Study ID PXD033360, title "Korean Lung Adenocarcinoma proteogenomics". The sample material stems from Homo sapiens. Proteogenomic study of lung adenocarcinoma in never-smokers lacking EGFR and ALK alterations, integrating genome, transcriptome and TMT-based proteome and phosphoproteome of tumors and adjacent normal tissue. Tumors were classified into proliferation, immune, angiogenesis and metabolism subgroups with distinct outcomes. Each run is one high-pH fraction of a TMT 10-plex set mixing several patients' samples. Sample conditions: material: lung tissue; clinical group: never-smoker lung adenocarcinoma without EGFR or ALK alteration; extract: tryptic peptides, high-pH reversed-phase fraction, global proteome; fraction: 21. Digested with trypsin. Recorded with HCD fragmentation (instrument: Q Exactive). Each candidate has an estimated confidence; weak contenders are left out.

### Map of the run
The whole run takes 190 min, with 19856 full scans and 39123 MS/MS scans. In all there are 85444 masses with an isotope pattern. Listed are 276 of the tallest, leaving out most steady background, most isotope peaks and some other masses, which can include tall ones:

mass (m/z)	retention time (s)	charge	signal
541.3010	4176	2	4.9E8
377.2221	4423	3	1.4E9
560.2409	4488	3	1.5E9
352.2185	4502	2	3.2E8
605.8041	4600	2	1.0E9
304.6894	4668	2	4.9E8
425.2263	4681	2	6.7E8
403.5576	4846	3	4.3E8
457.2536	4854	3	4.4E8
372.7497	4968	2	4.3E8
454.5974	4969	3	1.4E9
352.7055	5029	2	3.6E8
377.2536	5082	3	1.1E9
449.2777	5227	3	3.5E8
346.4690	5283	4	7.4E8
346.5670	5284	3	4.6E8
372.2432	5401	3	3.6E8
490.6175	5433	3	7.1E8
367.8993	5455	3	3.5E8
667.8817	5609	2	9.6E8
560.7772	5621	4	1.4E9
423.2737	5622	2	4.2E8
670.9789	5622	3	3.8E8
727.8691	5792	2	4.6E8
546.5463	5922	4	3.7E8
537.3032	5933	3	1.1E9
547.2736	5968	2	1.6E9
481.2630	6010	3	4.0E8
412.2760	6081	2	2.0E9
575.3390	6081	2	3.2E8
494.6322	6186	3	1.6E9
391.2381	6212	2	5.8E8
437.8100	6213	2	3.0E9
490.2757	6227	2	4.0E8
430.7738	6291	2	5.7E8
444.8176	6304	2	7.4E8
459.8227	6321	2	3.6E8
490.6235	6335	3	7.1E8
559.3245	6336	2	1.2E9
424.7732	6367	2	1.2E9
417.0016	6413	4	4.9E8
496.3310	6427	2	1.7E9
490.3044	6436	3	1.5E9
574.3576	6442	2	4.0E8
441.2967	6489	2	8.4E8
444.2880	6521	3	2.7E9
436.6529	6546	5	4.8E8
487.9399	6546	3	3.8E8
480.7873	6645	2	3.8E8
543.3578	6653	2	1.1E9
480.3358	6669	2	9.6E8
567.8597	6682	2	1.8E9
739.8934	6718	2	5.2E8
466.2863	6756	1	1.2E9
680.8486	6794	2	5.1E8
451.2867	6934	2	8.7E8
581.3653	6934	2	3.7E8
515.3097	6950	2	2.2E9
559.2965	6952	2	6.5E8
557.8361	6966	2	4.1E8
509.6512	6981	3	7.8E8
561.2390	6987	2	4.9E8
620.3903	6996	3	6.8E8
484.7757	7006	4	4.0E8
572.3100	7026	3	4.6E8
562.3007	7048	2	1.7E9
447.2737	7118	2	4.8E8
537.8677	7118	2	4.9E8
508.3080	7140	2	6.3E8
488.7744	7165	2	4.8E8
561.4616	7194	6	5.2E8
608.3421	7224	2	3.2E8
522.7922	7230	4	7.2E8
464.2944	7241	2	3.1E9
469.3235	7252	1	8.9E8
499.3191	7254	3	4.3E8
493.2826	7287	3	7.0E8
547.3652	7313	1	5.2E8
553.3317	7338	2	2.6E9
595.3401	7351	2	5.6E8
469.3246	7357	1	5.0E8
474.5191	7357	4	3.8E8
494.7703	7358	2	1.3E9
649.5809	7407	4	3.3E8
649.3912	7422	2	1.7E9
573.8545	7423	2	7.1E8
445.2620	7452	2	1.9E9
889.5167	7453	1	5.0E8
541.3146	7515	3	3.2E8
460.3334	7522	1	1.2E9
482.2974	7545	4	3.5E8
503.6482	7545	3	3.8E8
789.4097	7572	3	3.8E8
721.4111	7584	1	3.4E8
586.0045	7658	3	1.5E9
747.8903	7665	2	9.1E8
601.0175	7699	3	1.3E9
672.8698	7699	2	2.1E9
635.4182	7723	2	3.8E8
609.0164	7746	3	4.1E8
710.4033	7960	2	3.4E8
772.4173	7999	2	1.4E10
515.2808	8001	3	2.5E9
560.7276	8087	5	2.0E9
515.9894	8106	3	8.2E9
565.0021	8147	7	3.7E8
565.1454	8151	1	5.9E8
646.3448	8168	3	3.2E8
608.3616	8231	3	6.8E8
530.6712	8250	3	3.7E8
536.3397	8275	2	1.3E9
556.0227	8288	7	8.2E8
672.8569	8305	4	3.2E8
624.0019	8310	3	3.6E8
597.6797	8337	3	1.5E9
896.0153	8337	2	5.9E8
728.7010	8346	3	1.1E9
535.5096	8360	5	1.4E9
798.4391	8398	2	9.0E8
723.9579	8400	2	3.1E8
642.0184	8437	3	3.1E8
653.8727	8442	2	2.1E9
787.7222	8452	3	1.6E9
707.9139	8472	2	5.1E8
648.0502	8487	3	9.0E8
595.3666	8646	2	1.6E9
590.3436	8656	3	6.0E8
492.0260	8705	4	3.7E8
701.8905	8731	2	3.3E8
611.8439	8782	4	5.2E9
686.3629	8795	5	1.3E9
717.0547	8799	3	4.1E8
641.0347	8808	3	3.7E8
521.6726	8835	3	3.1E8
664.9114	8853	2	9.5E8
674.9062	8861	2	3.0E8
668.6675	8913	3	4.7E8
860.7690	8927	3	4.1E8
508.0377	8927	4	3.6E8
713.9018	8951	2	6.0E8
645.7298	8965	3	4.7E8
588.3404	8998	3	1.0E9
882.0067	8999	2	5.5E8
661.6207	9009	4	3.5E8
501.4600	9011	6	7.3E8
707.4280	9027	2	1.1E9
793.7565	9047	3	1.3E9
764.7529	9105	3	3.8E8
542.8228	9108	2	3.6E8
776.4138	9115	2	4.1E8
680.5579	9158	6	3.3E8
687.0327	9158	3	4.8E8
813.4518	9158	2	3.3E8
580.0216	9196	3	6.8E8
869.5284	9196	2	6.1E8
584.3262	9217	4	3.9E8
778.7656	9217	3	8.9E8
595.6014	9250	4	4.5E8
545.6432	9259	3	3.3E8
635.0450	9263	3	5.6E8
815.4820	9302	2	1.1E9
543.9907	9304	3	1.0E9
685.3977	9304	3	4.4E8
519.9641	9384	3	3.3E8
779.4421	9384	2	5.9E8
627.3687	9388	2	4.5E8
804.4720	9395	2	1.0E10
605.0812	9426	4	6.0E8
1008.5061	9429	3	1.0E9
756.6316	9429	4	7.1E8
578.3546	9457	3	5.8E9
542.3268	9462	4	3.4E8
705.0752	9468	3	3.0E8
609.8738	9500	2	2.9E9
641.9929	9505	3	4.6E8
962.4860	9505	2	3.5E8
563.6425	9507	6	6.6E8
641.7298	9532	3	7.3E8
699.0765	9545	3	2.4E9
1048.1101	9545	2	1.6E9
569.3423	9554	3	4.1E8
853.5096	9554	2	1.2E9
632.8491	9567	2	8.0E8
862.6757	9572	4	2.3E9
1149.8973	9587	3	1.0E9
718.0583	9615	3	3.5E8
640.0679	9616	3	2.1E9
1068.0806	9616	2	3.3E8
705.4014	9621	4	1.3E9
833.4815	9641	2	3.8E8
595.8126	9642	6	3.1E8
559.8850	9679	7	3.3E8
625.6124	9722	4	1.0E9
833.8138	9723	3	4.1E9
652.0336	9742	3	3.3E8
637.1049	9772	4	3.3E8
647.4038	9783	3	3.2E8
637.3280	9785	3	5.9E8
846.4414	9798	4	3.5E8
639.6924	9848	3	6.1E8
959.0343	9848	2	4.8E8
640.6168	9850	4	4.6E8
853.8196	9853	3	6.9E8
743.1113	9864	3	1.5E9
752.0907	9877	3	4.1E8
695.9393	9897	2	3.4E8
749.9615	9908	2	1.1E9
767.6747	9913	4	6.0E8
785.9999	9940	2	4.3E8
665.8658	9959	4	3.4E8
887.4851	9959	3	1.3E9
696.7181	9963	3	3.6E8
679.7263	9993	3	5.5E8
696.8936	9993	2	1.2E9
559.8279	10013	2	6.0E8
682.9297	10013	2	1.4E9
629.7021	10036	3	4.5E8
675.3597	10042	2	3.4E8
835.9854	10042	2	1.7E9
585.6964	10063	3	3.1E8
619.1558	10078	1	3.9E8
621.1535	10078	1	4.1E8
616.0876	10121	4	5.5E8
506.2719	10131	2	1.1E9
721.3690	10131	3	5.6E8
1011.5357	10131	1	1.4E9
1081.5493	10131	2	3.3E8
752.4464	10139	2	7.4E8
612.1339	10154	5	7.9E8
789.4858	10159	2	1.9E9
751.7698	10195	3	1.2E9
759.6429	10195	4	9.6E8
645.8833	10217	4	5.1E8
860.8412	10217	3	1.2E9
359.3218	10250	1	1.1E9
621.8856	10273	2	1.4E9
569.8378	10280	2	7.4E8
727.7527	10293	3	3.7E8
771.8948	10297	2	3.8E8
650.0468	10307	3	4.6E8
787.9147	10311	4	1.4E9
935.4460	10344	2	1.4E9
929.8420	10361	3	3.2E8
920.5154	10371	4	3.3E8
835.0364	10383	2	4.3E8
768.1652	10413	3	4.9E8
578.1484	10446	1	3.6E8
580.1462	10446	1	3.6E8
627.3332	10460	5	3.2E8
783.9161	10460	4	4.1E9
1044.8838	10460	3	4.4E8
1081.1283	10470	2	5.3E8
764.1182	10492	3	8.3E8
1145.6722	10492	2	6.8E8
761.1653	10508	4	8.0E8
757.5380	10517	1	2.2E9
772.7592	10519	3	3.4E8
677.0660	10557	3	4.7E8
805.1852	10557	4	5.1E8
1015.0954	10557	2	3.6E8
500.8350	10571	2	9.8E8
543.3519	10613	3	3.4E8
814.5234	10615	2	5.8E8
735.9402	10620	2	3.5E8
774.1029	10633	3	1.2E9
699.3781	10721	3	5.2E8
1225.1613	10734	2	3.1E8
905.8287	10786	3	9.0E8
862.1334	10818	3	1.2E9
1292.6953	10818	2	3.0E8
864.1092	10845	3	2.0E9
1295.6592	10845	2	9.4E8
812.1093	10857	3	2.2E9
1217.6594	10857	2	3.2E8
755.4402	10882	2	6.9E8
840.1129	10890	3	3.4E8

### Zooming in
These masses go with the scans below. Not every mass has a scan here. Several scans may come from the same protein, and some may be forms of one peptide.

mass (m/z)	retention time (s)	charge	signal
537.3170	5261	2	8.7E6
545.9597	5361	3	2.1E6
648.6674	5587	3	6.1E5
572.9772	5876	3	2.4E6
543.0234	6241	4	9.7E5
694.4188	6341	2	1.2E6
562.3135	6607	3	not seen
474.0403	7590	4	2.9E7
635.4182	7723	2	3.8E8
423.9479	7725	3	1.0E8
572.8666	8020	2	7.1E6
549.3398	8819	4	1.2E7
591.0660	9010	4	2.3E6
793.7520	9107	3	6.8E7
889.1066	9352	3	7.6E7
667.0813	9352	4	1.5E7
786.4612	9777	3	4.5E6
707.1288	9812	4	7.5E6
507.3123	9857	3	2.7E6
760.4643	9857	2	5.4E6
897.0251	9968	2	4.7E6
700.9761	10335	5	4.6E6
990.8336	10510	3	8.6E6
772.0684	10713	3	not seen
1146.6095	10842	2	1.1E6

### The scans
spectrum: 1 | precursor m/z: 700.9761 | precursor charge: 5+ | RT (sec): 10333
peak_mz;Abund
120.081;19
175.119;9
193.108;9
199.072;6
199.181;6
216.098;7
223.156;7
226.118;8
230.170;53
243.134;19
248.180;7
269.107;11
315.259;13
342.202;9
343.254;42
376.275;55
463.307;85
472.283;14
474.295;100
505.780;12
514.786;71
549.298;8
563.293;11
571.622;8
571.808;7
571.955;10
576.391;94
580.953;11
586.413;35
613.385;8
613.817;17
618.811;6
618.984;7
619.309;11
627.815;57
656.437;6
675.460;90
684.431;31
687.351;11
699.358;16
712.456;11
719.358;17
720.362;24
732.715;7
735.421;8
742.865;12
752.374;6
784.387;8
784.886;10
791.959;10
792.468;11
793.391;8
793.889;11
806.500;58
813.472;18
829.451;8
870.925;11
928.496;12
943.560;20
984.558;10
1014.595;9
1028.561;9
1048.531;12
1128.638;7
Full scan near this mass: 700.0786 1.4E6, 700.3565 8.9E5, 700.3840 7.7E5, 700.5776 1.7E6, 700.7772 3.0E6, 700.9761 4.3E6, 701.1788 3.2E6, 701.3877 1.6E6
Matched peaks: 376.275: y1 +K(+229.16) | 463.307: y2 +S | 576.391: y3 +L | 675.460: y4 +V | 806.500: y5 +M | 943.560: y6 +H | 472.283: y6 2+ | 1014.595: y7 +A | 1128.638: y8 +N | 735.421: y11 2+ +EVI | 791.959: y12 2+ +L | 343.254: b1 +(+229.16)-I | 474.295: b2 +M | 684.431: b4 +PL | 813.472: b5 +E | 928.496: b6 +D | 315.259: a1 | 656.437: a4 | 243.134: int LE | 269.107: int HM | 342.202: int LEV | 120.081: imm(F) | 230.170: intact tag
Call: (+229.16)-IMPLEDM(+15.99)NEFTTHILEVINAHMVLSK(+229.16) at M+1 - 0.95

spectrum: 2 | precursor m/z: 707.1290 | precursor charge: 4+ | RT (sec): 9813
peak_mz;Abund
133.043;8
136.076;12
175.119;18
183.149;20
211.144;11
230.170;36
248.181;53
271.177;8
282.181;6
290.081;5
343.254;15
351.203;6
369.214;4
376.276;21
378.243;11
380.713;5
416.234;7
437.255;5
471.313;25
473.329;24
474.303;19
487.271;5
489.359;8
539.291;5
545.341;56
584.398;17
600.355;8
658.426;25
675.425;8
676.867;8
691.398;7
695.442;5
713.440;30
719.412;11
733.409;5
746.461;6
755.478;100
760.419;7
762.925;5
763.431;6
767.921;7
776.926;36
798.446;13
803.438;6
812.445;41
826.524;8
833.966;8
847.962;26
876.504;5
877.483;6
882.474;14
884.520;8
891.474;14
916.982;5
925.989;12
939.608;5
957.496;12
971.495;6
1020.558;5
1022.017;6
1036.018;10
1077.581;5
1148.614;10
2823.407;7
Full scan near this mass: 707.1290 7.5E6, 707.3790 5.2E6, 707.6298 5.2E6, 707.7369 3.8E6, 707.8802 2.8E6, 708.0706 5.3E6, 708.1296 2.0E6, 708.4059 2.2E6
Matched peaks: no ion series assigned
Call: not identified

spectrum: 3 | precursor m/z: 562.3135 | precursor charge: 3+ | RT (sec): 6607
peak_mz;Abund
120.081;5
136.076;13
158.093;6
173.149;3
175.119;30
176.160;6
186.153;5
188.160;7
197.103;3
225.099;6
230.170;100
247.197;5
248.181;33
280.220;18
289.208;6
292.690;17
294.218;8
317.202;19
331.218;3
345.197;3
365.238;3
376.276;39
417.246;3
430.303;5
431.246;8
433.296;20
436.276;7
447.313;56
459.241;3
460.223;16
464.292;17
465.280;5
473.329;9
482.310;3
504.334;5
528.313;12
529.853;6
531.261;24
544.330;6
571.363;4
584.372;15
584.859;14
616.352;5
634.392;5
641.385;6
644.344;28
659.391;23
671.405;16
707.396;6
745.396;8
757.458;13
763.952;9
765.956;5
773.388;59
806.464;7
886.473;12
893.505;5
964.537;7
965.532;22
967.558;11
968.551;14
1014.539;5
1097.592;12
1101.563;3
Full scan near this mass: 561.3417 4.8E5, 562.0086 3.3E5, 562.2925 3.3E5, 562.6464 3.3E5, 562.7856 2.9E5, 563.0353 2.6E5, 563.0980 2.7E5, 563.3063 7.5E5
Matched peaks: 376.276: y1 +K(+229.16) | 447.313: y2 +A | 584.372: y3 +H | 292.690: y3 2+ | 671.405: y4 +S | 345.197: b1 +(+229.16)-D | 460.223: b2 +D | 531.261: b3 +A | 644.344: b4 +L | 773.388: b5 +E | 886.473: b6 +L | 1014.539: b7 +Q | 1101.563: b8 +S | 317.202: a1 | 616.352: a4 | 745.396: a5 | 230.170: intact tag
Call: (+229.16)-DDALELQSHAK(+229.16) - 0.99

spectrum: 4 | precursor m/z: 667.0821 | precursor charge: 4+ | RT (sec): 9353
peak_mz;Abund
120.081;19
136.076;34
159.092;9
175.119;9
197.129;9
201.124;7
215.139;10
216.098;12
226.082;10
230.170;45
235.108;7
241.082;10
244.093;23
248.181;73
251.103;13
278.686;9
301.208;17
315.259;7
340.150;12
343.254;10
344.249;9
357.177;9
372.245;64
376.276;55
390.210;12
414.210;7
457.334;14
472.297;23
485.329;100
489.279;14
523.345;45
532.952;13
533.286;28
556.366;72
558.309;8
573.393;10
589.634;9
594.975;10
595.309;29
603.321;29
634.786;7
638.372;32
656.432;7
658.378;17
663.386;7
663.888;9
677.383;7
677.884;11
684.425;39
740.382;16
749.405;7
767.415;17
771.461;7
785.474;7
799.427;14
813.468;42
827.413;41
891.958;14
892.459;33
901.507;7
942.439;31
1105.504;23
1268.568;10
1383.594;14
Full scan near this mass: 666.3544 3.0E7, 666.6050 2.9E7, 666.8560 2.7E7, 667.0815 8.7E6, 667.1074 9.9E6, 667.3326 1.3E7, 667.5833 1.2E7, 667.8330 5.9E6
Matched peaks: 175.119: y1 +R | 390.210: y3 +NT | 489.279: y4 +V | 603.321: y5 +N | 740.382: y6 +H | 827.413: y7 +S | 414.210: y7 2+ | 942.439: y8 +D | 1105.504: y9 +Y | 1268.568: y10 +Y | 634.786: y10 2+ | 1383.594: y11 +D | 301.208: b1 +(+229.16)-A | 372.245: b2 +A | 485.329: b3 +I | 556.366: b4 +A | 684.425: b5 +Q | 813.468: b6 +E | 344.249: a2 | 457.334: a3 | 656.432: a5 | 785.474: a6 | 216.098: int NT | 226.082: int NE-H2O | 244.093: int NE | 357.177: int ELN | 136.076: imm(Y) | 230.170: intact tag
Call: (+229.16)-AAIAQELNELDYYDSHNVNTR - 0.99

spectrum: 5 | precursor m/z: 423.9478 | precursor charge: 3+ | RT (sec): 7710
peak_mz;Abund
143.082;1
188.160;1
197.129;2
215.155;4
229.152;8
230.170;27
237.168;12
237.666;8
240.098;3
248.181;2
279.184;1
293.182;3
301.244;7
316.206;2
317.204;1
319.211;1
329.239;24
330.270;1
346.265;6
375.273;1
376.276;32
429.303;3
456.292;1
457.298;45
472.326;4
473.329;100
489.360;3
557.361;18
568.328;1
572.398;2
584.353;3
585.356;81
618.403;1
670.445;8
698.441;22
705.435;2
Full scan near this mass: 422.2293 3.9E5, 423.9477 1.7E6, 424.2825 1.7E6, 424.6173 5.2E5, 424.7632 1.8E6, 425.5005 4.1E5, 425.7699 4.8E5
Matched peaks: 376.276: y1 +K(+229.16) | 473.329: y2 +P | 237.168: y2 2+ | 572.398: y3 +V | 329.239: b1 +(+229.16)-V | 457.298: b2 +Q | 585.356: b3 +Q | 698.441: b4 +L | 568.328: b3-NH3 | 301.244: a1 | 429.303: a2 | 557.361: a3 | 670.445: a4 | 197.129: int VP | 230.170: intact tag
Call: (+229.16)-VQQLVPK(+229.16) - 0.99

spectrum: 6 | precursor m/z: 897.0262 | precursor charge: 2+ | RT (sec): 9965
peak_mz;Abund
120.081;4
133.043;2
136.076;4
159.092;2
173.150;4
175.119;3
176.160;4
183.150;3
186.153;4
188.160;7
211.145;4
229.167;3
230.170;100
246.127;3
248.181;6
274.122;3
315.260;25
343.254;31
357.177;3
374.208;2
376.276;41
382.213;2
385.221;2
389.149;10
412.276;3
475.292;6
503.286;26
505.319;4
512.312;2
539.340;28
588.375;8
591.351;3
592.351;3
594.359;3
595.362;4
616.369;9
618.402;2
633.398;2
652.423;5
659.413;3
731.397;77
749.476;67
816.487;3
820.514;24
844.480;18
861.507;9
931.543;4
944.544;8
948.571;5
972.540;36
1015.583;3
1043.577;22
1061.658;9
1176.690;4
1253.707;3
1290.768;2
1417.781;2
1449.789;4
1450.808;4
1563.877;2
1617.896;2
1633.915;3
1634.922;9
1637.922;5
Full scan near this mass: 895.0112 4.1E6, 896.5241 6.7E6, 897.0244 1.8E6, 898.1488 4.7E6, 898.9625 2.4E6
Matched peaks: 376.276: y1 +K(+229.16) | 539.340: y2 +Y | 652.423: y3 +L | 749.476: y4 +P | 820.514: y5 +A | 948.571: y6 +Q | 1061.658: y7 +L | 1176.690: y8 +D | 1449.789: y10 +C(+57.02)L | 343.254: b1 +(+229.16)-I | 503.286: b2 +C(+57.02) | 616.369: b3 +L | 731.397: b4 +D | 844.480: b5 +L | 972.540: b6 +Q | 1043.577: b7 +A | 1253.707: b9 +PL | 931.543: y6-NH3 | 315.260: a1 | 475.292: a2 | 588.375: a3 | 816.487: a5 | 944.544: a6 | 1015.583: a7 | 183.150: int PL-CO | 211.145: int PL | 246.127: int C(+57.02)L-CO | 274.122: int C(+57.02)L | 357.177: int DLQ | 374.208: int PLY | 389.149: int C(+57.02)LD | 133.043: imm(C(cam)) | 136.076: imm(Y) | 230.170: intact tag
Call: (+229.16)-IC(+57.02)LDLQAPLYK(+229.16) at M+1 - 0.99

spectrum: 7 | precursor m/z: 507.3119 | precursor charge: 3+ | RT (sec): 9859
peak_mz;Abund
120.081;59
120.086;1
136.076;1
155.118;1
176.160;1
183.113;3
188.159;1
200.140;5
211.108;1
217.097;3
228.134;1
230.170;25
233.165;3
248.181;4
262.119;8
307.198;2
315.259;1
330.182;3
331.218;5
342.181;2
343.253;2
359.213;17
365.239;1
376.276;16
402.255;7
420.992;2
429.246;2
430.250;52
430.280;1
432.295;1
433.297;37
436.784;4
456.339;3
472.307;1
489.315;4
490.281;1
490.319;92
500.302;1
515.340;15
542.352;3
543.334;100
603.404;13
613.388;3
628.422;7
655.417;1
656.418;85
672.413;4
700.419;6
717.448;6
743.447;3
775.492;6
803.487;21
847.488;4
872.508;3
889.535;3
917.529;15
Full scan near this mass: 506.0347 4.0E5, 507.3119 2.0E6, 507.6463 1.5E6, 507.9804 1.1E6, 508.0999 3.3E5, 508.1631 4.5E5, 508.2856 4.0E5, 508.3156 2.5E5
Matched peaks: 376.276: y1 +K(+229.16) | 433.297: y2 +G | 490.319: y3 +G | 603.404: y4 +L | 717.448: y5 +N | 359.213: b1 +(+229.16)-E | 430.250: b2 +A | 543.334: b3 +L | 656.418: b4 +L | 803.487: b5 +F | 917.529: b6 +N | 472.307: y3-H2O | 700.419: y5-NH3 | 847.488: y6-NH3 | 331.218: a1 | 402.255: a2 | 515.340: a3 | 628.422: a4 | 775.492: a5 | 889.535: a6 | 200.140: int NL-CO | 228.134: int NL | 262.119: int FN | 120.081: imm(F) | 230.170: intact tag
Call: (+229.16)-EALLFNLGGK(+229.16) - 0.99

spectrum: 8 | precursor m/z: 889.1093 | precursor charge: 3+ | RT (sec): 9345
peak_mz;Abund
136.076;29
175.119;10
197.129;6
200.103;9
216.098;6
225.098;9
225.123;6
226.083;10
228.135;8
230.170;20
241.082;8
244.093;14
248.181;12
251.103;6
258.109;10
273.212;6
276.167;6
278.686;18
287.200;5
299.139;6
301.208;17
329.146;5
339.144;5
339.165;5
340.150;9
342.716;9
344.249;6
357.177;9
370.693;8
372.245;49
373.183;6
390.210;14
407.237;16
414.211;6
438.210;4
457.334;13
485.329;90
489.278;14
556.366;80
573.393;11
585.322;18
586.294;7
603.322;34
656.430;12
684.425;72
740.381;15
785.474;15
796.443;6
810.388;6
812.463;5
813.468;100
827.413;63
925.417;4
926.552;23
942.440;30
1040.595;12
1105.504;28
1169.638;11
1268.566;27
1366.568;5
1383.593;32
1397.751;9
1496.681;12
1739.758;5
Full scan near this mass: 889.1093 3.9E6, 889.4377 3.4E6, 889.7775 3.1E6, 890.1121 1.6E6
The same neutral mass as scan 4, in a different charge state and at about the same time. Shared peaks include that scan's y5, y6, y7, y7 2+, y8, y9, y10 and y11.
Matched peaks: 175.119: y1 +R | 276.167: y2 +T | 390.210: y3 +N | 489.278: y4 +V | 603.322: y5 +N | 740.381: y6 +H | 370.693: y6 2+ | 827.413: y7 +S | 414.211: y7 2+ | 942.440: y8 +D | 1105.504: y9 +Y | 1268.566: y10 +Y | 1383.593: y11 +D | 1496.681: y12 +L | 1739.758: y14 +NE | 301.208: b1 +(+229.16)-A | 372.245: b2 +A | 485.329: b3 +I | 556.366: b4 +A | 684.425: b5 +Q | 813.468: b6 +E | 926.552: b7 +L | 1040.595: b8 +N | 1169.638: b9 +E | 1397.751: b11 +LD | 373.183: y3-NH3 | 586.294: y5-NH3 | 810.388: y7-NH3 | 925.417: y8-NH3 | 1366.568: y11-NH3 | 796.443: b6-NH3 | 273.212: a1 | 344.249: a2 | 457.334: a3 | 656.430: a5 | 785.474: a6 | 200.103: int AQ | 216.098: int NT | 225.098: int SH | 226.083: int NE-H2O | 228.135: int LN | 244.093: int NE | 258.109: int QE | 329.146: int AQE | 339.144: int SHN | 339.165: int ELN-H2O | 357.177: int ELN | 438.210: int SHNV | 136.076: imm(Y) | 230.170: intact tag
Call: (+229.16)-AAIAQELNELDYYDSHNVNTR - 0.99

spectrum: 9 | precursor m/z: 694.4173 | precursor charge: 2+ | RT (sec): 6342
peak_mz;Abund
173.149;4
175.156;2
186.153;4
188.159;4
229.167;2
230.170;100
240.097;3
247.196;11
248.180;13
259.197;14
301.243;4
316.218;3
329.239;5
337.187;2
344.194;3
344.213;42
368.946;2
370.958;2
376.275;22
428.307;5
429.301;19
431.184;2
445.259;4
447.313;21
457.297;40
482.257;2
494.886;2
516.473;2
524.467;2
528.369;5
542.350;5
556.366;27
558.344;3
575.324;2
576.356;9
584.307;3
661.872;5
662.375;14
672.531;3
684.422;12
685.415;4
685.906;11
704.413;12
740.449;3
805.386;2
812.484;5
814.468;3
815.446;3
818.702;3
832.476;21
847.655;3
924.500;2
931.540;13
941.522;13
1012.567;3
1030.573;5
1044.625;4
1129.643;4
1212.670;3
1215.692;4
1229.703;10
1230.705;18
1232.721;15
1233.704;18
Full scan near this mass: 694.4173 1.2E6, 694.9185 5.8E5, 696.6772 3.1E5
Matched peaks: 376.275: y1 +K(+229.16) | 447.313: y2 +A | 576.356: y3 +E | 704.413: y4 +Q | 832.476: y5 +Q | 931.540: y6 +V | 1044.625: y7 +L | 344.213: b1 +(+229.16)-N | 457.297: b2 +L | 556.366: b3 +V | 684.422: b4 +Q | 812.484: b5 +Q | 941.522: b6 +E | 1012.567: b7 +A | 558.344: y3-H2O | 344.194: y4-NH3 2+ | 814.468: y5-H2O | 815.446: y5-NH3 | 924.500: b6-NH3 | 316.218: a1 | 429.301: a2 | 528.369: a3 | 685.415: precursor-H2O 2+ | 685.906: precursor-NH3 2+ | 230.170: intact tag
Call: (+229.16)-NLVQQEAK(+229.16) - 0.99

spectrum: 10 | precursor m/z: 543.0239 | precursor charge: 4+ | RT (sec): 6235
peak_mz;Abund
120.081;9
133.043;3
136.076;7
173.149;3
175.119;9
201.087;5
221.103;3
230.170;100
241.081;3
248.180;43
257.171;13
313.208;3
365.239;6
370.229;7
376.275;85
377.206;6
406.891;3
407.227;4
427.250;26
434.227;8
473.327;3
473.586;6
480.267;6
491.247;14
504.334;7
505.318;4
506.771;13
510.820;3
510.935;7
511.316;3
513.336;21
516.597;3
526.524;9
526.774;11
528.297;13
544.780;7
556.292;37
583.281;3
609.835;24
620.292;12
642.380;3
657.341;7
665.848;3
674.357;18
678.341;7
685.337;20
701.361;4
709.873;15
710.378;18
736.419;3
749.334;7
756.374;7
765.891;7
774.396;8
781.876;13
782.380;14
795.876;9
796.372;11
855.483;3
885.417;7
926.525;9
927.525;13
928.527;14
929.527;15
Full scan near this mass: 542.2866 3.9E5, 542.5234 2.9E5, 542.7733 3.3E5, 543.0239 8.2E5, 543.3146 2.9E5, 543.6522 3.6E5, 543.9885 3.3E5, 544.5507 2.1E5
Matched peaks: 376.275: y1 +K(+229.16) | 513.336: y2 +H | 257.171: y2 2+ | 642.380: y3 +E | 609.835: y7 2+ | 406.891: y7 3+ | 674.357: y8 2+ +E | 709.873: y9 2+ +A | 473.586: y9 3+ | 774.396: y10 2+ +E | 516.597: y10 3+ | 377.206: b1 +(+229.16)-M(+15.99) | 434.227: b2 +G | 491.247: b3 +G | 620.292: b4 +E | 749.334: b5 +E | 544.780: y6-NH3 2+ | 665.848: y8-NH3 2+ | 701.361: y9-NH3 2+ | 370.229: b2-CH4SO | 427.250: b3-CH4SO | 556.292: b4-CH4SO | 685.337: b5-CH4SO | 756.374: b6-CH4SO | 885.417: b7-CH4SO | 526.524: precursor-CH4SO 4+ | 120.081: imm(F) | 133.043: imm(C(cam)) | 230.170: intact tag | 407.227: y7 3+ isotope | 526.774: precursor-CH4SO 4+ isotope | 710.378: y9 2+ isotope
Call: (+229.16)-M(+15.99)GGEEAEIRFC(+57.02)EHK(+229.16) at M+2 - 0.99

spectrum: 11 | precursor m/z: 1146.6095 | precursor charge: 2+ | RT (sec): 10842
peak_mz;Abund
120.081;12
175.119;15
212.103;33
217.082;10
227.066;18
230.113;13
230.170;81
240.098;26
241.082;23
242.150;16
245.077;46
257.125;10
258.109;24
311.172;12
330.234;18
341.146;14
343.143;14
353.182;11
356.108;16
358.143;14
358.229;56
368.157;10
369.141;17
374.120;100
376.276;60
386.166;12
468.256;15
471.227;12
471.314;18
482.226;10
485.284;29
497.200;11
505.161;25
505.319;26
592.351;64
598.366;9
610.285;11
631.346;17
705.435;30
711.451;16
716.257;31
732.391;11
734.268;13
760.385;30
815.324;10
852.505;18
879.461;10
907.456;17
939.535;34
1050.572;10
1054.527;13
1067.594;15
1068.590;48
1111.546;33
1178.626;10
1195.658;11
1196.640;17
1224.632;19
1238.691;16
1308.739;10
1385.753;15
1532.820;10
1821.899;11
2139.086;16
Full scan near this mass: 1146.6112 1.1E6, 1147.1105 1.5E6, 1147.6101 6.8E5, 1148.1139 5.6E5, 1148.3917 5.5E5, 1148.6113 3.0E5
Matched peaks: 175.119: y1 +R | 485.284: y4 +PNV | 598.366: y5 +L | 711.451: y6 +I | 1068.590: y9 +PME | 1238.691: y11 +GI | 1385.753: y12 +F | 1532.820: y13 +F | 1821.899: y15 +C(+57.02)E | 358.229: b1 +(+229.16)-Q | 471.314: b2 +L | 631.346: b3 +C(+57.02) | 760.385: b4 +E | 907.456: b5 +F | 1054.527: b6 +F | 1111.546: b7 +G | 1224.632: b8 +I | 468.256: y4-NH3 | 1050.572: y9-H2O | 330.234: a1 | 732.391: a4 | 879.461: a5 | 1196.640: a8 | 311.172: int PNV | 358.143: int PME | 471.227: int IPME | 120.081: imm(F) | 230.170: intact tag
Call: (+229.16)-QLC(+57.02)EFFGIPMEILPNVR - 0.99

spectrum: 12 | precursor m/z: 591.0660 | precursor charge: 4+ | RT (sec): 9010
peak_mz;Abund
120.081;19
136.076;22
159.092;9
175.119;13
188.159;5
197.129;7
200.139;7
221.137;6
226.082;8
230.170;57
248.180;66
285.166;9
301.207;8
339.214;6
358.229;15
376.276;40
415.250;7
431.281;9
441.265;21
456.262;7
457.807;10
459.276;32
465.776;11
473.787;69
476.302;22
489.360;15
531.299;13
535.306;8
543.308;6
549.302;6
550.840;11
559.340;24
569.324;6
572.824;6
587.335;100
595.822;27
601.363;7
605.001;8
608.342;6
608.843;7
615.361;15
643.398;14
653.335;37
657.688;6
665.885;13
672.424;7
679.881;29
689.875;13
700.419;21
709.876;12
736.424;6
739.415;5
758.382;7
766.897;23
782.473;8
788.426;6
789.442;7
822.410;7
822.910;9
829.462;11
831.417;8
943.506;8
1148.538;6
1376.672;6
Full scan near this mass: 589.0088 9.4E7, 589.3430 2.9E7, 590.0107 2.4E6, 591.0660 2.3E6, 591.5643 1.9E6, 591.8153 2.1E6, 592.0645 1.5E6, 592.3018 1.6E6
Matched peaks: 376.276: y1 +K(+229.16) | 489.360: y2 +L | 643.398: y4 +D(-18.01)G | 473.787: y6 2+ +FR | 531.299: y7 2+ +D | 595.822: y8 2+ +E | 653.335: y9 2+ +D | 709.876: y10 2+ +I | 766.897: y11 2+ +N | 831.417: y12 2+ +E | 301.207: b1 +(+229.16)-A | 358.229: b2 +G | 459.276: b3 +T | 587.335: b4 +Q | 700.419: b5 +I | 829.462: b6 +E | 943.506: b7 +N | 782.473: y5-NH3 | 758.382: y11-NH3 2+ | 822.410: y12-H2O 2+ | 822.910: y12-NH3 2+ | 441.265: b3-H2O | 569.324: b4-H2O | 431.281: a3 | 559.340: a4 | 672.424: a5 | 120.081: imm(F) | 230.170: intact tag
Call: (+229.16)-AGTQIENIDEDFRD(-18.01)GLK(+229.16) - 0.85

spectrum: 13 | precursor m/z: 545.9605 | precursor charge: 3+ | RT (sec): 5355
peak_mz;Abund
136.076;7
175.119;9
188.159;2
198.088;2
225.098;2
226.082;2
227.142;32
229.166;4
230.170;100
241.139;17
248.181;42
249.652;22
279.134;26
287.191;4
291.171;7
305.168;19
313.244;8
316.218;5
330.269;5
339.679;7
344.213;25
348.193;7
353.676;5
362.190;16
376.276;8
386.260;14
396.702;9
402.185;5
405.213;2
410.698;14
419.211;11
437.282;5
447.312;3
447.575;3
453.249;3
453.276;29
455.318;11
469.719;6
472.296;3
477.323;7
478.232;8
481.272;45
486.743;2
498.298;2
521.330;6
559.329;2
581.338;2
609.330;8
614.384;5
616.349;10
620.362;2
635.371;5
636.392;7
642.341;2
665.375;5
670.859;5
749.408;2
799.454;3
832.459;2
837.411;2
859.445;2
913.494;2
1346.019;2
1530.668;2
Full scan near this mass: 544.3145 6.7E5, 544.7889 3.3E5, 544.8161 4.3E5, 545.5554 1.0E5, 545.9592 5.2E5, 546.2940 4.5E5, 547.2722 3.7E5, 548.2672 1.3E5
Matched peaks: 279.134: y2 +PY | 636.392: y3 +K(+229.16) | 799.454: y4 +Y | 913.494: y5 +N | 287.191: b1 +(+229.16)-G | 344.213: b2 +G | 481.272: b3 +H | 241.139: b3 2+ | 609.330: b4 +Q | 305.168: b4 2+ | 362.190: b5 2+ +N | 837.411: b6 +N | 419.211: b6 2+ | 353.676: b5-NH3 2+ | 410.698: b6-NH3 2+ | 670.859: b8-NH3 2+ | 316.218: a2 | 453.276: a3 | 581.338: a4 | 635.371: int NYK(+229.16) | 749.408: int NNYK(+229.16) | 136.076: imm(Y) | 230.170: intact tag
Call: (+229.16)-GGHQNNYK(+229.16)PY - 0.99

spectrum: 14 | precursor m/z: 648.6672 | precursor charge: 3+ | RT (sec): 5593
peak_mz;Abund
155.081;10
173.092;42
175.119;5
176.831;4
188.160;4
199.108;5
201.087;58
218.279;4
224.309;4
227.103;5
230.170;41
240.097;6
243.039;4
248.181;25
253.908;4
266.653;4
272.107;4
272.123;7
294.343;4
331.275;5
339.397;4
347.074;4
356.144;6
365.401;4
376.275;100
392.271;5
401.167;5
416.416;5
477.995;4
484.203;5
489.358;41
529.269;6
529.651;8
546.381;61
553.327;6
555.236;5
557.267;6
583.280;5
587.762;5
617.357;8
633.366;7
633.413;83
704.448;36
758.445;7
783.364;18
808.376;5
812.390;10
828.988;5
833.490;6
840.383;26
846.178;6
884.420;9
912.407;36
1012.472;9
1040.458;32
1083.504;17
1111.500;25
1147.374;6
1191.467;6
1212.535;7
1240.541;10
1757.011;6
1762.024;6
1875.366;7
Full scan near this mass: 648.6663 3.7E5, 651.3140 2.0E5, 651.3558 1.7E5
Matched peaks: 376.275: y1 +K(+229.16) | 489.358: y2 +L | 546.381: y3 +G | 633.413: y4 +S | 704.448: y5 +A | 833.490: y6 +E | 201.087: b2 +AE | 272.123: b3 +A | 401.167: b4 +E | 557.267: b5 +R | 783.364: b7 +PE | 912.407: b8 +E | 1040.458: b9 +Q | 1111.500: b10 +A | 1240.541: b11 +E | 173.092: a2 | 529.269: a5 | 1012.472: a9 | 1083.504: a10 | 199.108: int PE-CO | 227.103: int PE | 356.144: int PEE | 484.203: int PEEQ | 555.236: int PEEQA | 230.170: intact tag
Call: AEAERPEEQAEASGLK(+229.16) - 0.99

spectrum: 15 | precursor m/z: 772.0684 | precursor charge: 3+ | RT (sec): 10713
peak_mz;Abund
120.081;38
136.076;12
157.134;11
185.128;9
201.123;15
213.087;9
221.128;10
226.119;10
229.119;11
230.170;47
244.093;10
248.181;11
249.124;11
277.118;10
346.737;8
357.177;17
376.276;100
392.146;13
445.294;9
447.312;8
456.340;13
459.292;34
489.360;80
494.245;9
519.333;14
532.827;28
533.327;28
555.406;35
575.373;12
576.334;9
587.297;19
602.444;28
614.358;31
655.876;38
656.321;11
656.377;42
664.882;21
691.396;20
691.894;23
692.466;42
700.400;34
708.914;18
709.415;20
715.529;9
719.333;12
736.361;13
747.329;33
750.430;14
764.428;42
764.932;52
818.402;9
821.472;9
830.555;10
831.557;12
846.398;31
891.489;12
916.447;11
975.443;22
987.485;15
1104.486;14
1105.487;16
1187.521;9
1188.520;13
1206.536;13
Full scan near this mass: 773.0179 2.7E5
Matched peaks: 376.276: y1 +K(+229.16) | 489.360: y2 +L | 602.444: y3 +L | 715.529: y4 +L | 830.555: y5 +D | 587.297: b3 +(+229.16)-NEN | 747.329: b4 +C(+57.02) | 846.398: b5 +V | 975.443: b6 +E | 1104.486: b7 +E | 1187.521: b8-H2O | 719.333: a4 | 818.402: a5 | 392.146: int FED | 120.081: imm(F) | 230.170: intact tag | 831.557: y5 isotope | 1105.487: b7 isotope | 1188.520: b8-H2O isotope
Call: (+229.16)-NENC(+57.02)VEETFEDLLLK(+229.16) at M+3 - 0.99

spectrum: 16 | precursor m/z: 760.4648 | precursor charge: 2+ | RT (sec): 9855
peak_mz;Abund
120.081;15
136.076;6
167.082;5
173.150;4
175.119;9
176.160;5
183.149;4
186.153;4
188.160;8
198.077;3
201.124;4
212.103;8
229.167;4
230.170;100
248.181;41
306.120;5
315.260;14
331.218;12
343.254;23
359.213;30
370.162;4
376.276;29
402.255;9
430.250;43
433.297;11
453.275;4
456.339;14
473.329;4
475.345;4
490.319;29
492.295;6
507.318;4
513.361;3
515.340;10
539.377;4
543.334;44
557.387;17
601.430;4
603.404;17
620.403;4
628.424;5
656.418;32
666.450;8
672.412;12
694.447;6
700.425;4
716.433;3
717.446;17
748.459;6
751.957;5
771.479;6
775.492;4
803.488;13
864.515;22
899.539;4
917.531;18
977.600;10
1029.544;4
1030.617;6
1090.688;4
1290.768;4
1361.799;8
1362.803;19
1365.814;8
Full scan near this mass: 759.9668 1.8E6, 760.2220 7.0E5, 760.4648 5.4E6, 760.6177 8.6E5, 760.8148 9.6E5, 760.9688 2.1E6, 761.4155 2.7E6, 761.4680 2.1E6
Same neutral mass as scan 7, at another charge and at about the same time. The peaks in common include scan 7's b4, b5, b6, y1, y2, y3, y4 and y5.
Matched peaks: 376.276: y1 +K(+229.16) | 433.297: y2 +G | 490.319: y3 +G | 603.404: y4 +L | 717.446: y5 +N | 864.515: y6 +F | 977.600: y7 +L | 1090.688: y8 +L | 359.213: b1 +(+229.16)-E | 430.250: b2 +A | 543.334: b3 +L | 656.418: b4 +L | 803.488: b5 +F | 917.531: b6 +N | 1030.617: b7 +L | 700.425: y5-NH3 | 331.218: a1 | 402.255: a2 | 515.340: a3 | 628.424: a4 | 775.492: a5 | 751.957: precursor-NH3 2+ | 120.081: imm(F) | 230.170: intact tag
Call: (+229.16)-EALLFNLGGK(+229.16) - 0.99

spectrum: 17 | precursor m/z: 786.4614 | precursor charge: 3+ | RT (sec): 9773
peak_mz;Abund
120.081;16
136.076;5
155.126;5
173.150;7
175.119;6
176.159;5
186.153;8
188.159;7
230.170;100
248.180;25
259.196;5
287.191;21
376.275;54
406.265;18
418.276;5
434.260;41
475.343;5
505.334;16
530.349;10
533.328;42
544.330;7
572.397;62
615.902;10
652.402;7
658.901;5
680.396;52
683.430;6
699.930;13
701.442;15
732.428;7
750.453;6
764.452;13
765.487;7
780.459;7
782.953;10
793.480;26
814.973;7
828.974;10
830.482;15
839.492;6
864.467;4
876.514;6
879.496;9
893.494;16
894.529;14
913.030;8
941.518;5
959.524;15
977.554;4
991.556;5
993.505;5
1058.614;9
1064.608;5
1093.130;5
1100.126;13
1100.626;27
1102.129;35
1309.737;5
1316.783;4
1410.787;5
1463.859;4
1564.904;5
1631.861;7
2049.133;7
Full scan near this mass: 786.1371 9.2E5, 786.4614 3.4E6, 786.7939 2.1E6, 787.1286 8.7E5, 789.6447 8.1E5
Matched peaks: 376.275: y1 +K(+229.16) | 475.343: y2 +V | 572.397: y3 +P | 701.442: y4 +E | 830.482: y5 +E | 959.524: y6 +E | 1316.783: y7 +K(+229.16) | 658.901: y7 2+ | 1463.859: y8 +F | 732.428: y8 2+ | 1564.904: y9 +T | 782.953: y9 2+ | 839.492: y10 2+ +I | 913.030: y11 2+ +F | 287.191: b1 +(+229.16)-G | 434.260: b2 +F | 533.328: b3 +V | 680.396: b4 +F | 793.480: b5 +I | 894.529: b6 +T | 699.930: b8 2+ +FK(+229.16) | 764.452: b9 2+ +E | 828.974: b10 2+ +E | 893.494: b11 2+ +E | 991.556: b13 2+ +PV | 683.430: y4-H2O | 941.518: y6-H2O | 876.514: b6-H2O | 259.196: a1 | 406.265: a2 | 505.334: a3 | 652.402: a4 | 765.487: a5 | 780.459: precursor-H2O 3+ | 120.081: imm(F) | 230.170: intact tag
Call: (+229.16)-GFVFITFK(+229.16)EEEPVK(+229.16) - 0.99

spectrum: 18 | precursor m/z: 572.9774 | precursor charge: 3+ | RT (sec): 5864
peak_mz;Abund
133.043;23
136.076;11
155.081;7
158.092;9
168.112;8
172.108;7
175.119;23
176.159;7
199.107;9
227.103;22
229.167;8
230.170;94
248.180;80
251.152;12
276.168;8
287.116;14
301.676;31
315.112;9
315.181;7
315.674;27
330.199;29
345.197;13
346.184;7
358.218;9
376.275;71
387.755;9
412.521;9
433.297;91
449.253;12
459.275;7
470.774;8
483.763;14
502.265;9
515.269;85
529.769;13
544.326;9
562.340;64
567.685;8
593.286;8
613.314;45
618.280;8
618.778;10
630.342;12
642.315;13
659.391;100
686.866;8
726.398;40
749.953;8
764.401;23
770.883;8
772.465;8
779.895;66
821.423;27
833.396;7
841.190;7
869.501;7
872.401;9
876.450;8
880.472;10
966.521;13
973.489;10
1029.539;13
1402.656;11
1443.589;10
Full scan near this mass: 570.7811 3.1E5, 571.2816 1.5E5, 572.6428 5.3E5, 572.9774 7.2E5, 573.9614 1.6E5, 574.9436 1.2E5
Matched peaks: 376.275: y1 +K(+229.16) | 433.297: y2 +G | 562.340: y3 +E | 659.391: y4 +P | 330.199: y4 2+ | 876.450: y6 +GC(+57.02) | 973.489: y7 +P | 345.197: b1 +(+229.16)-D | 251.152: b2 2+ +R | 630.342: b3 +E | 315.674: b3 2+ | 449.253: b6 2+ +LPG | 642.315: b9 2+ +C(+57.02)PE | 544.326: y3-H2O | 613.314: b3-NH3 | 726.398: b4-NH3 | 880.472: b6-NH3 | 155.081: int PG | 199.107: int PE-CO | 227.103: int PE | 315.112: int PGC(+57.02) | 133.043: imm(C(cam)) | 230.170: intact tag
Call: (+229.16)-DRELPGC(+57.02)PEGK(+229.16) at M+1 - 0.99

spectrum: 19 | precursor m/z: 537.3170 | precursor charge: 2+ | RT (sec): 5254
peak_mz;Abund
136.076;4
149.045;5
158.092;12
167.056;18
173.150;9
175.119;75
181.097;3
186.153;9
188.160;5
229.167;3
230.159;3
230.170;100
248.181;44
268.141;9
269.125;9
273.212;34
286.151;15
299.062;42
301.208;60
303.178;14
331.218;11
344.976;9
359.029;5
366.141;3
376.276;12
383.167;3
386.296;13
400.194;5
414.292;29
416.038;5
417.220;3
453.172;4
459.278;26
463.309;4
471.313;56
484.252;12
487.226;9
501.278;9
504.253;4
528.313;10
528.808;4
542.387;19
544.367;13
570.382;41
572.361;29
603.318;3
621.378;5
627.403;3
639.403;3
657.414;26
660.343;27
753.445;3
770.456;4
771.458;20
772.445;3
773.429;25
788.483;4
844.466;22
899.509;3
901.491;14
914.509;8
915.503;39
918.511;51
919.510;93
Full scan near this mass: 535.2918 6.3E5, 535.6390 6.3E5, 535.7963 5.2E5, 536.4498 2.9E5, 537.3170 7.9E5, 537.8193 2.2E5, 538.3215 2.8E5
Matched peaks: 175.119: y1 +R | 303.178: y2 +Q | 417.220: y3 +N | 504.253: y4 +S | 603.318: y5 +V | 660.343: y6 +G | 773.429: y7 +I | 301.208: b1 +(+229.16)-A | 414.292: b2 +I | 471.313: b3 +G | 570.382: b4 +V | 657.414: b5 +S | 771.458: b6 +N | 899.509: b7 +Q | 158.092: y1-NH3 | 286.151: y2-NH3 | 400.194: y3-NH3 | 487.226: y4-NH3 | 639.403: b5-H2O | 753.445: b6-H2O | 273.212: a1 | 386.296: a2 | 542.387: a4 | 528.313: precursor-H2O 2+ | 528.808: precursor-NH3 2+ | 230.170: intact tag
Call: (+229.16)-AIGVSNQR - 0.99

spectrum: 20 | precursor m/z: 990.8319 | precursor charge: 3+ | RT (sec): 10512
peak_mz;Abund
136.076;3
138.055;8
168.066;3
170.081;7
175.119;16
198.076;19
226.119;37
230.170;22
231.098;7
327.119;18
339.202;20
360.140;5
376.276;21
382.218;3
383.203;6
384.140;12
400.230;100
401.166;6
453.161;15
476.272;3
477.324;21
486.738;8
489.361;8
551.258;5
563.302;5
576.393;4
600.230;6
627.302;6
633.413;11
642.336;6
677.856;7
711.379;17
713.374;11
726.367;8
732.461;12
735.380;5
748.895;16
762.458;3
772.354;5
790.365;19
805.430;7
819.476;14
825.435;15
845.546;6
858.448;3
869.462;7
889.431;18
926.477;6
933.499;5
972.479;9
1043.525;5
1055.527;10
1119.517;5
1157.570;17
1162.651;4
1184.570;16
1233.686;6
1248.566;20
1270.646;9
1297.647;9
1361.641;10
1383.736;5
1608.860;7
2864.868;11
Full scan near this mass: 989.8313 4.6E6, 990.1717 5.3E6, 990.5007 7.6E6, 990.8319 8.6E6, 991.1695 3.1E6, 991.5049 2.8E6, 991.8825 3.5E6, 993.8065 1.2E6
Matched peaks: 175.119: y1 +R | 400.230: y3 +PQ | 711.379: y6 +PVD | 858.448: y7 +F | 1043.525: y9 +AN | 1157.570: y10 +N | 1270.646: y11 +I | 1383.736: y12 +L | 1608.860: y14 +PQ | 627.302: b3 +(+229.16)-M(+15.99)YS | 790.365: b4 +Y | 889.431: b5 +V | 1119.517: b7 +TE | 1248.566: b8 +E | 1361.641: b9 +L | 382.218: y3-H2O | 383.203: y3-NH3 | 476.272: b2-CH4SO | 563.302: b3-CH4SO | 726.367: b4-CH4SO | 772.354: b4-H2O | 825.435: b5-CH4SO | 926.477: b6-CH4SO | 1055.527: b7-CH4SO | 1184.570: b8-CH4SO | 1297.647: b9-CH4SO | 339.202: int LPQ | 360.140: int TEE | 136.076: imm(Y) | 230.170: intact tag
Call: (+229.16)-M(+15.99)YSYVTEELPQLINANFPVDPQR at M+1 - 0.75; or (+229.16)-M(+15.99)YSYVTEELPQ(+0.98)LINANFPVDPQR - 0.10

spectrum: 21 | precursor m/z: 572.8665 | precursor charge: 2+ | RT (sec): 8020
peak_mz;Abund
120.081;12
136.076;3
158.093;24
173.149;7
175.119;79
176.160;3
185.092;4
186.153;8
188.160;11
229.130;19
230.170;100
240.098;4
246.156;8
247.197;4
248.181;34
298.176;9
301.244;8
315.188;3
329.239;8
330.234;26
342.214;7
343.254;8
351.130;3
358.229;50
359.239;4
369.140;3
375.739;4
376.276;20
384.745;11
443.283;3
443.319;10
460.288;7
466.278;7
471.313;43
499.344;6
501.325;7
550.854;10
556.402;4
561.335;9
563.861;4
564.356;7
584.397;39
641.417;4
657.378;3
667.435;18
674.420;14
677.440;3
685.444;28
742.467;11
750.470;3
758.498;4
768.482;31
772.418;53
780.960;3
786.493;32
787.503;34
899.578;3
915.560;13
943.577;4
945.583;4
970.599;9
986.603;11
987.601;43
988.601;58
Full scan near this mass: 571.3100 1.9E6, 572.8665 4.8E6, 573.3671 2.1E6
Matched peaks: 175.119: y1 +R | 246.156: y2 +A | 359.239: y3 +I | 460.288: y4 +T | 561.335: y5 +T | 674.420: y6 +L | 787.503: y7 +L | 358.229: b1 +(+229.16)-Q | 471.313: b2 +L | 584.397: b3 +L | 685.444: b4 +T | 786.493: b5 +T | 899.578: b6 +I | 158.093: y1-NH3 | 229.130: y2-NH3 | 342.214: y3-NH3 | 667.435: b4-H2O | 768.482: b5-H2O | 330.234: a1 | 443.319: a2 | 556.402: a3 | 758.498: a5 | 563.861: precursor-H2O 2+ | 564.356: precursor-NH3 2+ | 230.170: intact tag
Call: (+229.16)-QLLTTIAR - 0.99

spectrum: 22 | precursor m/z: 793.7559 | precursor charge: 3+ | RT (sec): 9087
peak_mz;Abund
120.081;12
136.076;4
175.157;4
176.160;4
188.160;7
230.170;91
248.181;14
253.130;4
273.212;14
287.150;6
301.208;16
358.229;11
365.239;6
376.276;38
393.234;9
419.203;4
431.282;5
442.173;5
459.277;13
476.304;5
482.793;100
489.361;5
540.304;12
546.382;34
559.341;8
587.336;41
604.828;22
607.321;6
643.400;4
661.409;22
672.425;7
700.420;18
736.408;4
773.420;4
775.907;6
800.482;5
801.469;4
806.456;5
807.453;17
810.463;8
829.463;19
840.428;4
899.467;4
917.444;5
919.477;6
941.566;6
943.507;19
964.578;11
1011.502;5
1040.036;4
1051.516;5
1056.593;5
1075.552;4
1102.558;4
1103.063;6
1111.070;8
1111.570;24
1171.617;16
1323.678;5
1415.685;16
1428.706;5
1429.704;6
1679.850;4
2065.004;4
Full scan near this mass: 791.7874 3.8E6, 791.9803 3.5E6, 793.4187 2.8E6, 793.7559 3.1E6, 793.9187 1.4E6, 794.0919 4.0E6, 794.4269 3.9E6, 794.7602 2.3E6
Compared with scan 12, this peptide measures about 18.01 Da heavier. The peaks in common include that scan's b2, b3, b4, b5, b6, b7, y1 and y2. Moved by the same mass, divided by the ion's charge: scan 12's y4 to 661.409, y6 2+ to 482.793, y7 2+ to 540.304, y8 2+ to 604.828, y11 2+ to 775.907.
Matched peaks: 376.276: y1 +K(+229.16) | 489.361: y2 +L | 546.382: y3 +G | 661.409: y4 +D | 964.578: y6 +FR | 482.793: y6 2+ | 540.304: y7 2+ +D | 604.828: y8 2+ +E | 1323.678: y9 +D | 775.907: y11 2+ +NI | 1679.850: y12 +E | 840.428: y12 2+ | 1040.036: y16 2+ | 301.208: b1 +(+229.16)-A | 358.229: b2 +G | 459.277: b3 +T | 587.336: b4 +Q | 700.420: b5 +I | 829.463: b6 +E | 943.507: b7 +N | 1056.593: b8 +I | 1171.617: b9 +D | 1415.685: b11 +ED | 917.444: b14 2+ +FRD | 643.400: y4-H2O | 800.482: y5-NH3 | 273.212: a1 | 431.282: a3 | 559.341: a4 | 672.425: a5 | 801.469: a6 | 419.203: int DFR | 120.081: imm(F) | 230.170: intact tag
Call: (+229.16)-AGTQIENIDEDFRDGLK(+229.16) - 0.99

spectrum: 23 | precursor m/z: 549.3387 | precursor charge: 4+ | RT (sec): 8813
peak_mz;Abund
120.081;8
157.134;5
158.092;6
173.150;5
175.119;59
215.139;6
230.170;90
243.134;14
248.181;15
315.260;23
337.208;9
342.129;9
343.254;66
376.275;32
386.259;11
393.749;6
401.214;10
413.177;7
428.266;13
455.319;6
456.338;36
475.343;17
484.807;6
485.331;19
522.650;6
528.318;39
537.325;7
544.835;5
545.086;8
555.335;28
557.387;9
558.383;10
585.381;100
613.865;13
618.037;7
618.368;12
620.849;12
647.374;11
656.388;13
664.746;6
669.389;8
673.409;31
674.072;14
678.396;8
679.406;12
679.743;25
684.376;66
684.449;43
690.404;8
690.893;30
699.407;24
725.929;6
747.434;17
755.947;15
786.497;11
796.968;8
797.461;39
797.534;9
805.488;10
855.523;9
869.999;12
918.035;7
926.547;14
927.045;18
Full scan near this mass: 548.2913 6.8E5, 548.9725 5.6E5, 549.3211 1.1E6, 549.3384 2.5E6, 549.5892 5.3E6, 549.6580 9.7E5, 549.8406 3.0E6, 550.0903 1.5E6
Matched peaks: 175.119: y1 +R | 401.214: y3 +PE | 855.523: y5 +PK(+229.16) | 428.266: y5 2+ | 484.807: y6 2+ +L | 699.407: y10 2+ | 755.947: y11 2+ +I | 805.488: y12 2+ +V | 537.325: y12 3+ | 869.999: y13 2+ +E | 926.547: y14 2+ +L | 618.037: y14 3+ | 343.254: b1 +(+229.16)-L | 456.338: b2 +L | 585.381: b3 +E | 684.449: b4 +V | 797.534: b5 +I | 613.865: b9 2+ | 674.072: b14 3+ | 158.092: y1-NH3 | 618.368: y8-H2O 2+ | 647.374: y9-NH3 2+ | 690.404: y10-H2O 2+ | 690.893: y10-NH3 2+ | 747.434: y11-NH3 2+ | 796.968: y12-NH3 2+ | 918.035: y14-NH3 2+ | 315.260: a1 | 557.387: a3 | 544.835: precursor-H2O 4+ | 545.086: precursor-NH3 4+ | 215.139: int LE-CO | 243.134: int LE | 455.319: int PK(+229.16) | 230.170: intact tag | 927.045: y14 2+ isotope
Call: (+229.16)-LLEVISGERLPK(+229.16)PER - 0.99

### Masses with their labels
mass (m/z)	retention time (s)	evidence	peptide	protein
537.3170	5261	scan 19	(+229.16)-AIGVSNQR	GK (or a close relative)
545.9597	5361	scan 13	(+229.16)-GGHQNNYK(+229.16)PY	HNRNPAB
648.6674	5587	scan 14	AEAERPEEQAEASGLK(+229.16)	AKAP12
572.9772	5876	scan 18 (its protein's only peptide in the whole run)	(+229.16)-DRELPGC(+57.02)PEGK(+229.16) at M+1	SMOC1 (rests on one peptide)
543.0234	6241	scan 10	(+229.16)-M(+15.99)GGEEAEIRFC(+57.02)EHK(+229.16) at M+2	DHX9
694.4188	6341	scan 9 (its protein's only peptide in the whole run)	(+229.16)-NLVQQEAK(+229.16)	ZFC3H1 (rests on one peptide)
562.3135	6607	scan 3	(+229.16)-DDALELQSHAK(+229.16)	AKAP12
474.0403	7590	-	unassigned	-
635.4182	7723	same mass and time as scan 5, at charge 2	(+229.16)-VQQLVPK(+229.16)	ACTN4
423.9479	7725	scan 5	(+229.16)-VQQLVPK(+229.16)	ACTN4
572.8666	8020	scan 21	(+229.16)-QLLTTIAR	ACTN4 (or a close relative)
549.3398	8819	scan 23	(+229.16)-LLEVISGERLPK(+229.16)PER	ACTN4
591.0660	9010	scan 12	(+229.16)-AGTQIENIDEDFRD(-18.01)GLK(+229.16)	ACTN4
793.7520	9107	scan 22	(+229.16)-AGTQIENIDEDFRDGLK(+229.16)	ACTN4
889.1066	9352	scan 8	(+229.16)-AAIAQELNELDYYDSHNVNTR	ACTN4
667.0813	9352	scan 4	(+229.16)-AAIAQELNELDYYDSHNVNTR	ACTN4
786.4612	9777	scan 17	(+229.16)-GFVFITFK(+229.16)EEEPVK(+229.16)	HNRNPAB
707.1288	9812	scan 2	unassigned	-
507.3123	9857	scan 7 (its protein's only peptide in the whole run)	(+229.16)-EALLFNLGGK(+229.16)	CYB561 (rests on one peptide)
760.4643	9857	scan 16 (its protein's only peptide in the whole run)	(+229.16)-EALLFNLGGK(+229.16)	CYB561 (rests on one peptide)
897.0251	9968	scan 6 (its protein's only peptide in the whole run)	(+229.16)-IC(+57.02)LDLQAPLYK(+229.16) at M+1	PF4 (rests on one peptide)
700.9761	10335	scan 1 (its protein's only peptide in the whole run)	(+229.16)-IMPLEDM(+15.99)NEFTTHILEVINAHMVLSK(+229.16) at M+1	RPA2 (rests on one peptide)
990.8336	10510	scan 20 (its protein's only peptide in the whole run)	(+229.16)-M(+15.99)YSYVTEELPQLINANFPVDPQR at M+1 (uncertain)	ESD (rests on one peptide)
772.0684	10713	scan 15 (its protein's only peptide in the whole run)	(+229.16)-NENC(+57.02)VEETFEDLLLK(+229.16) at M+3	ZFC3H1 (rests on one peptide)
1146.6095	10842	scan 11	(+229.16)-QLC(+57.02)EFFGIPMEILPNVR	GK

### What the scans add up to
- Scans 3 and 14: 2 peptides of A-kinase anchor protein 12 (AKAP12, Q02952). These scans cover residues 1072-1087 and 1317-1327 of its 1782 residues.
- Scans 4, 5, 8, 12, 21, 22 and 23: 5 peptides of Alpha-actinin-4 (ACTN4, O43707). These scans cover residues 67-83, 87-101, 474-494, 626-632 and 738-745 of its 911 residues. 1 of the peptides could also come from a close relative.
- Scans 9 and 15: 2 peptides of Zinc finger C3H1 domain-containing protein (ZFC3H1, O60293). These scans cover residues 217-231 and 849-856 of its 1989 residues.
- Scans 11 and 19: 2 peptides of Glycerol kinase (GK, P32189). These scans cover residues 87-94 and 218-234 of its 559 residues. 1 of the peptides could also come from a close relative.
- Scans 13 and 17: 2 peptides of Heterogeneous nuclear ribonucleoprotein A/B (HNRNPAB, Q99729). These scans cover residues 196-209 and 323-332 of its 332 residues.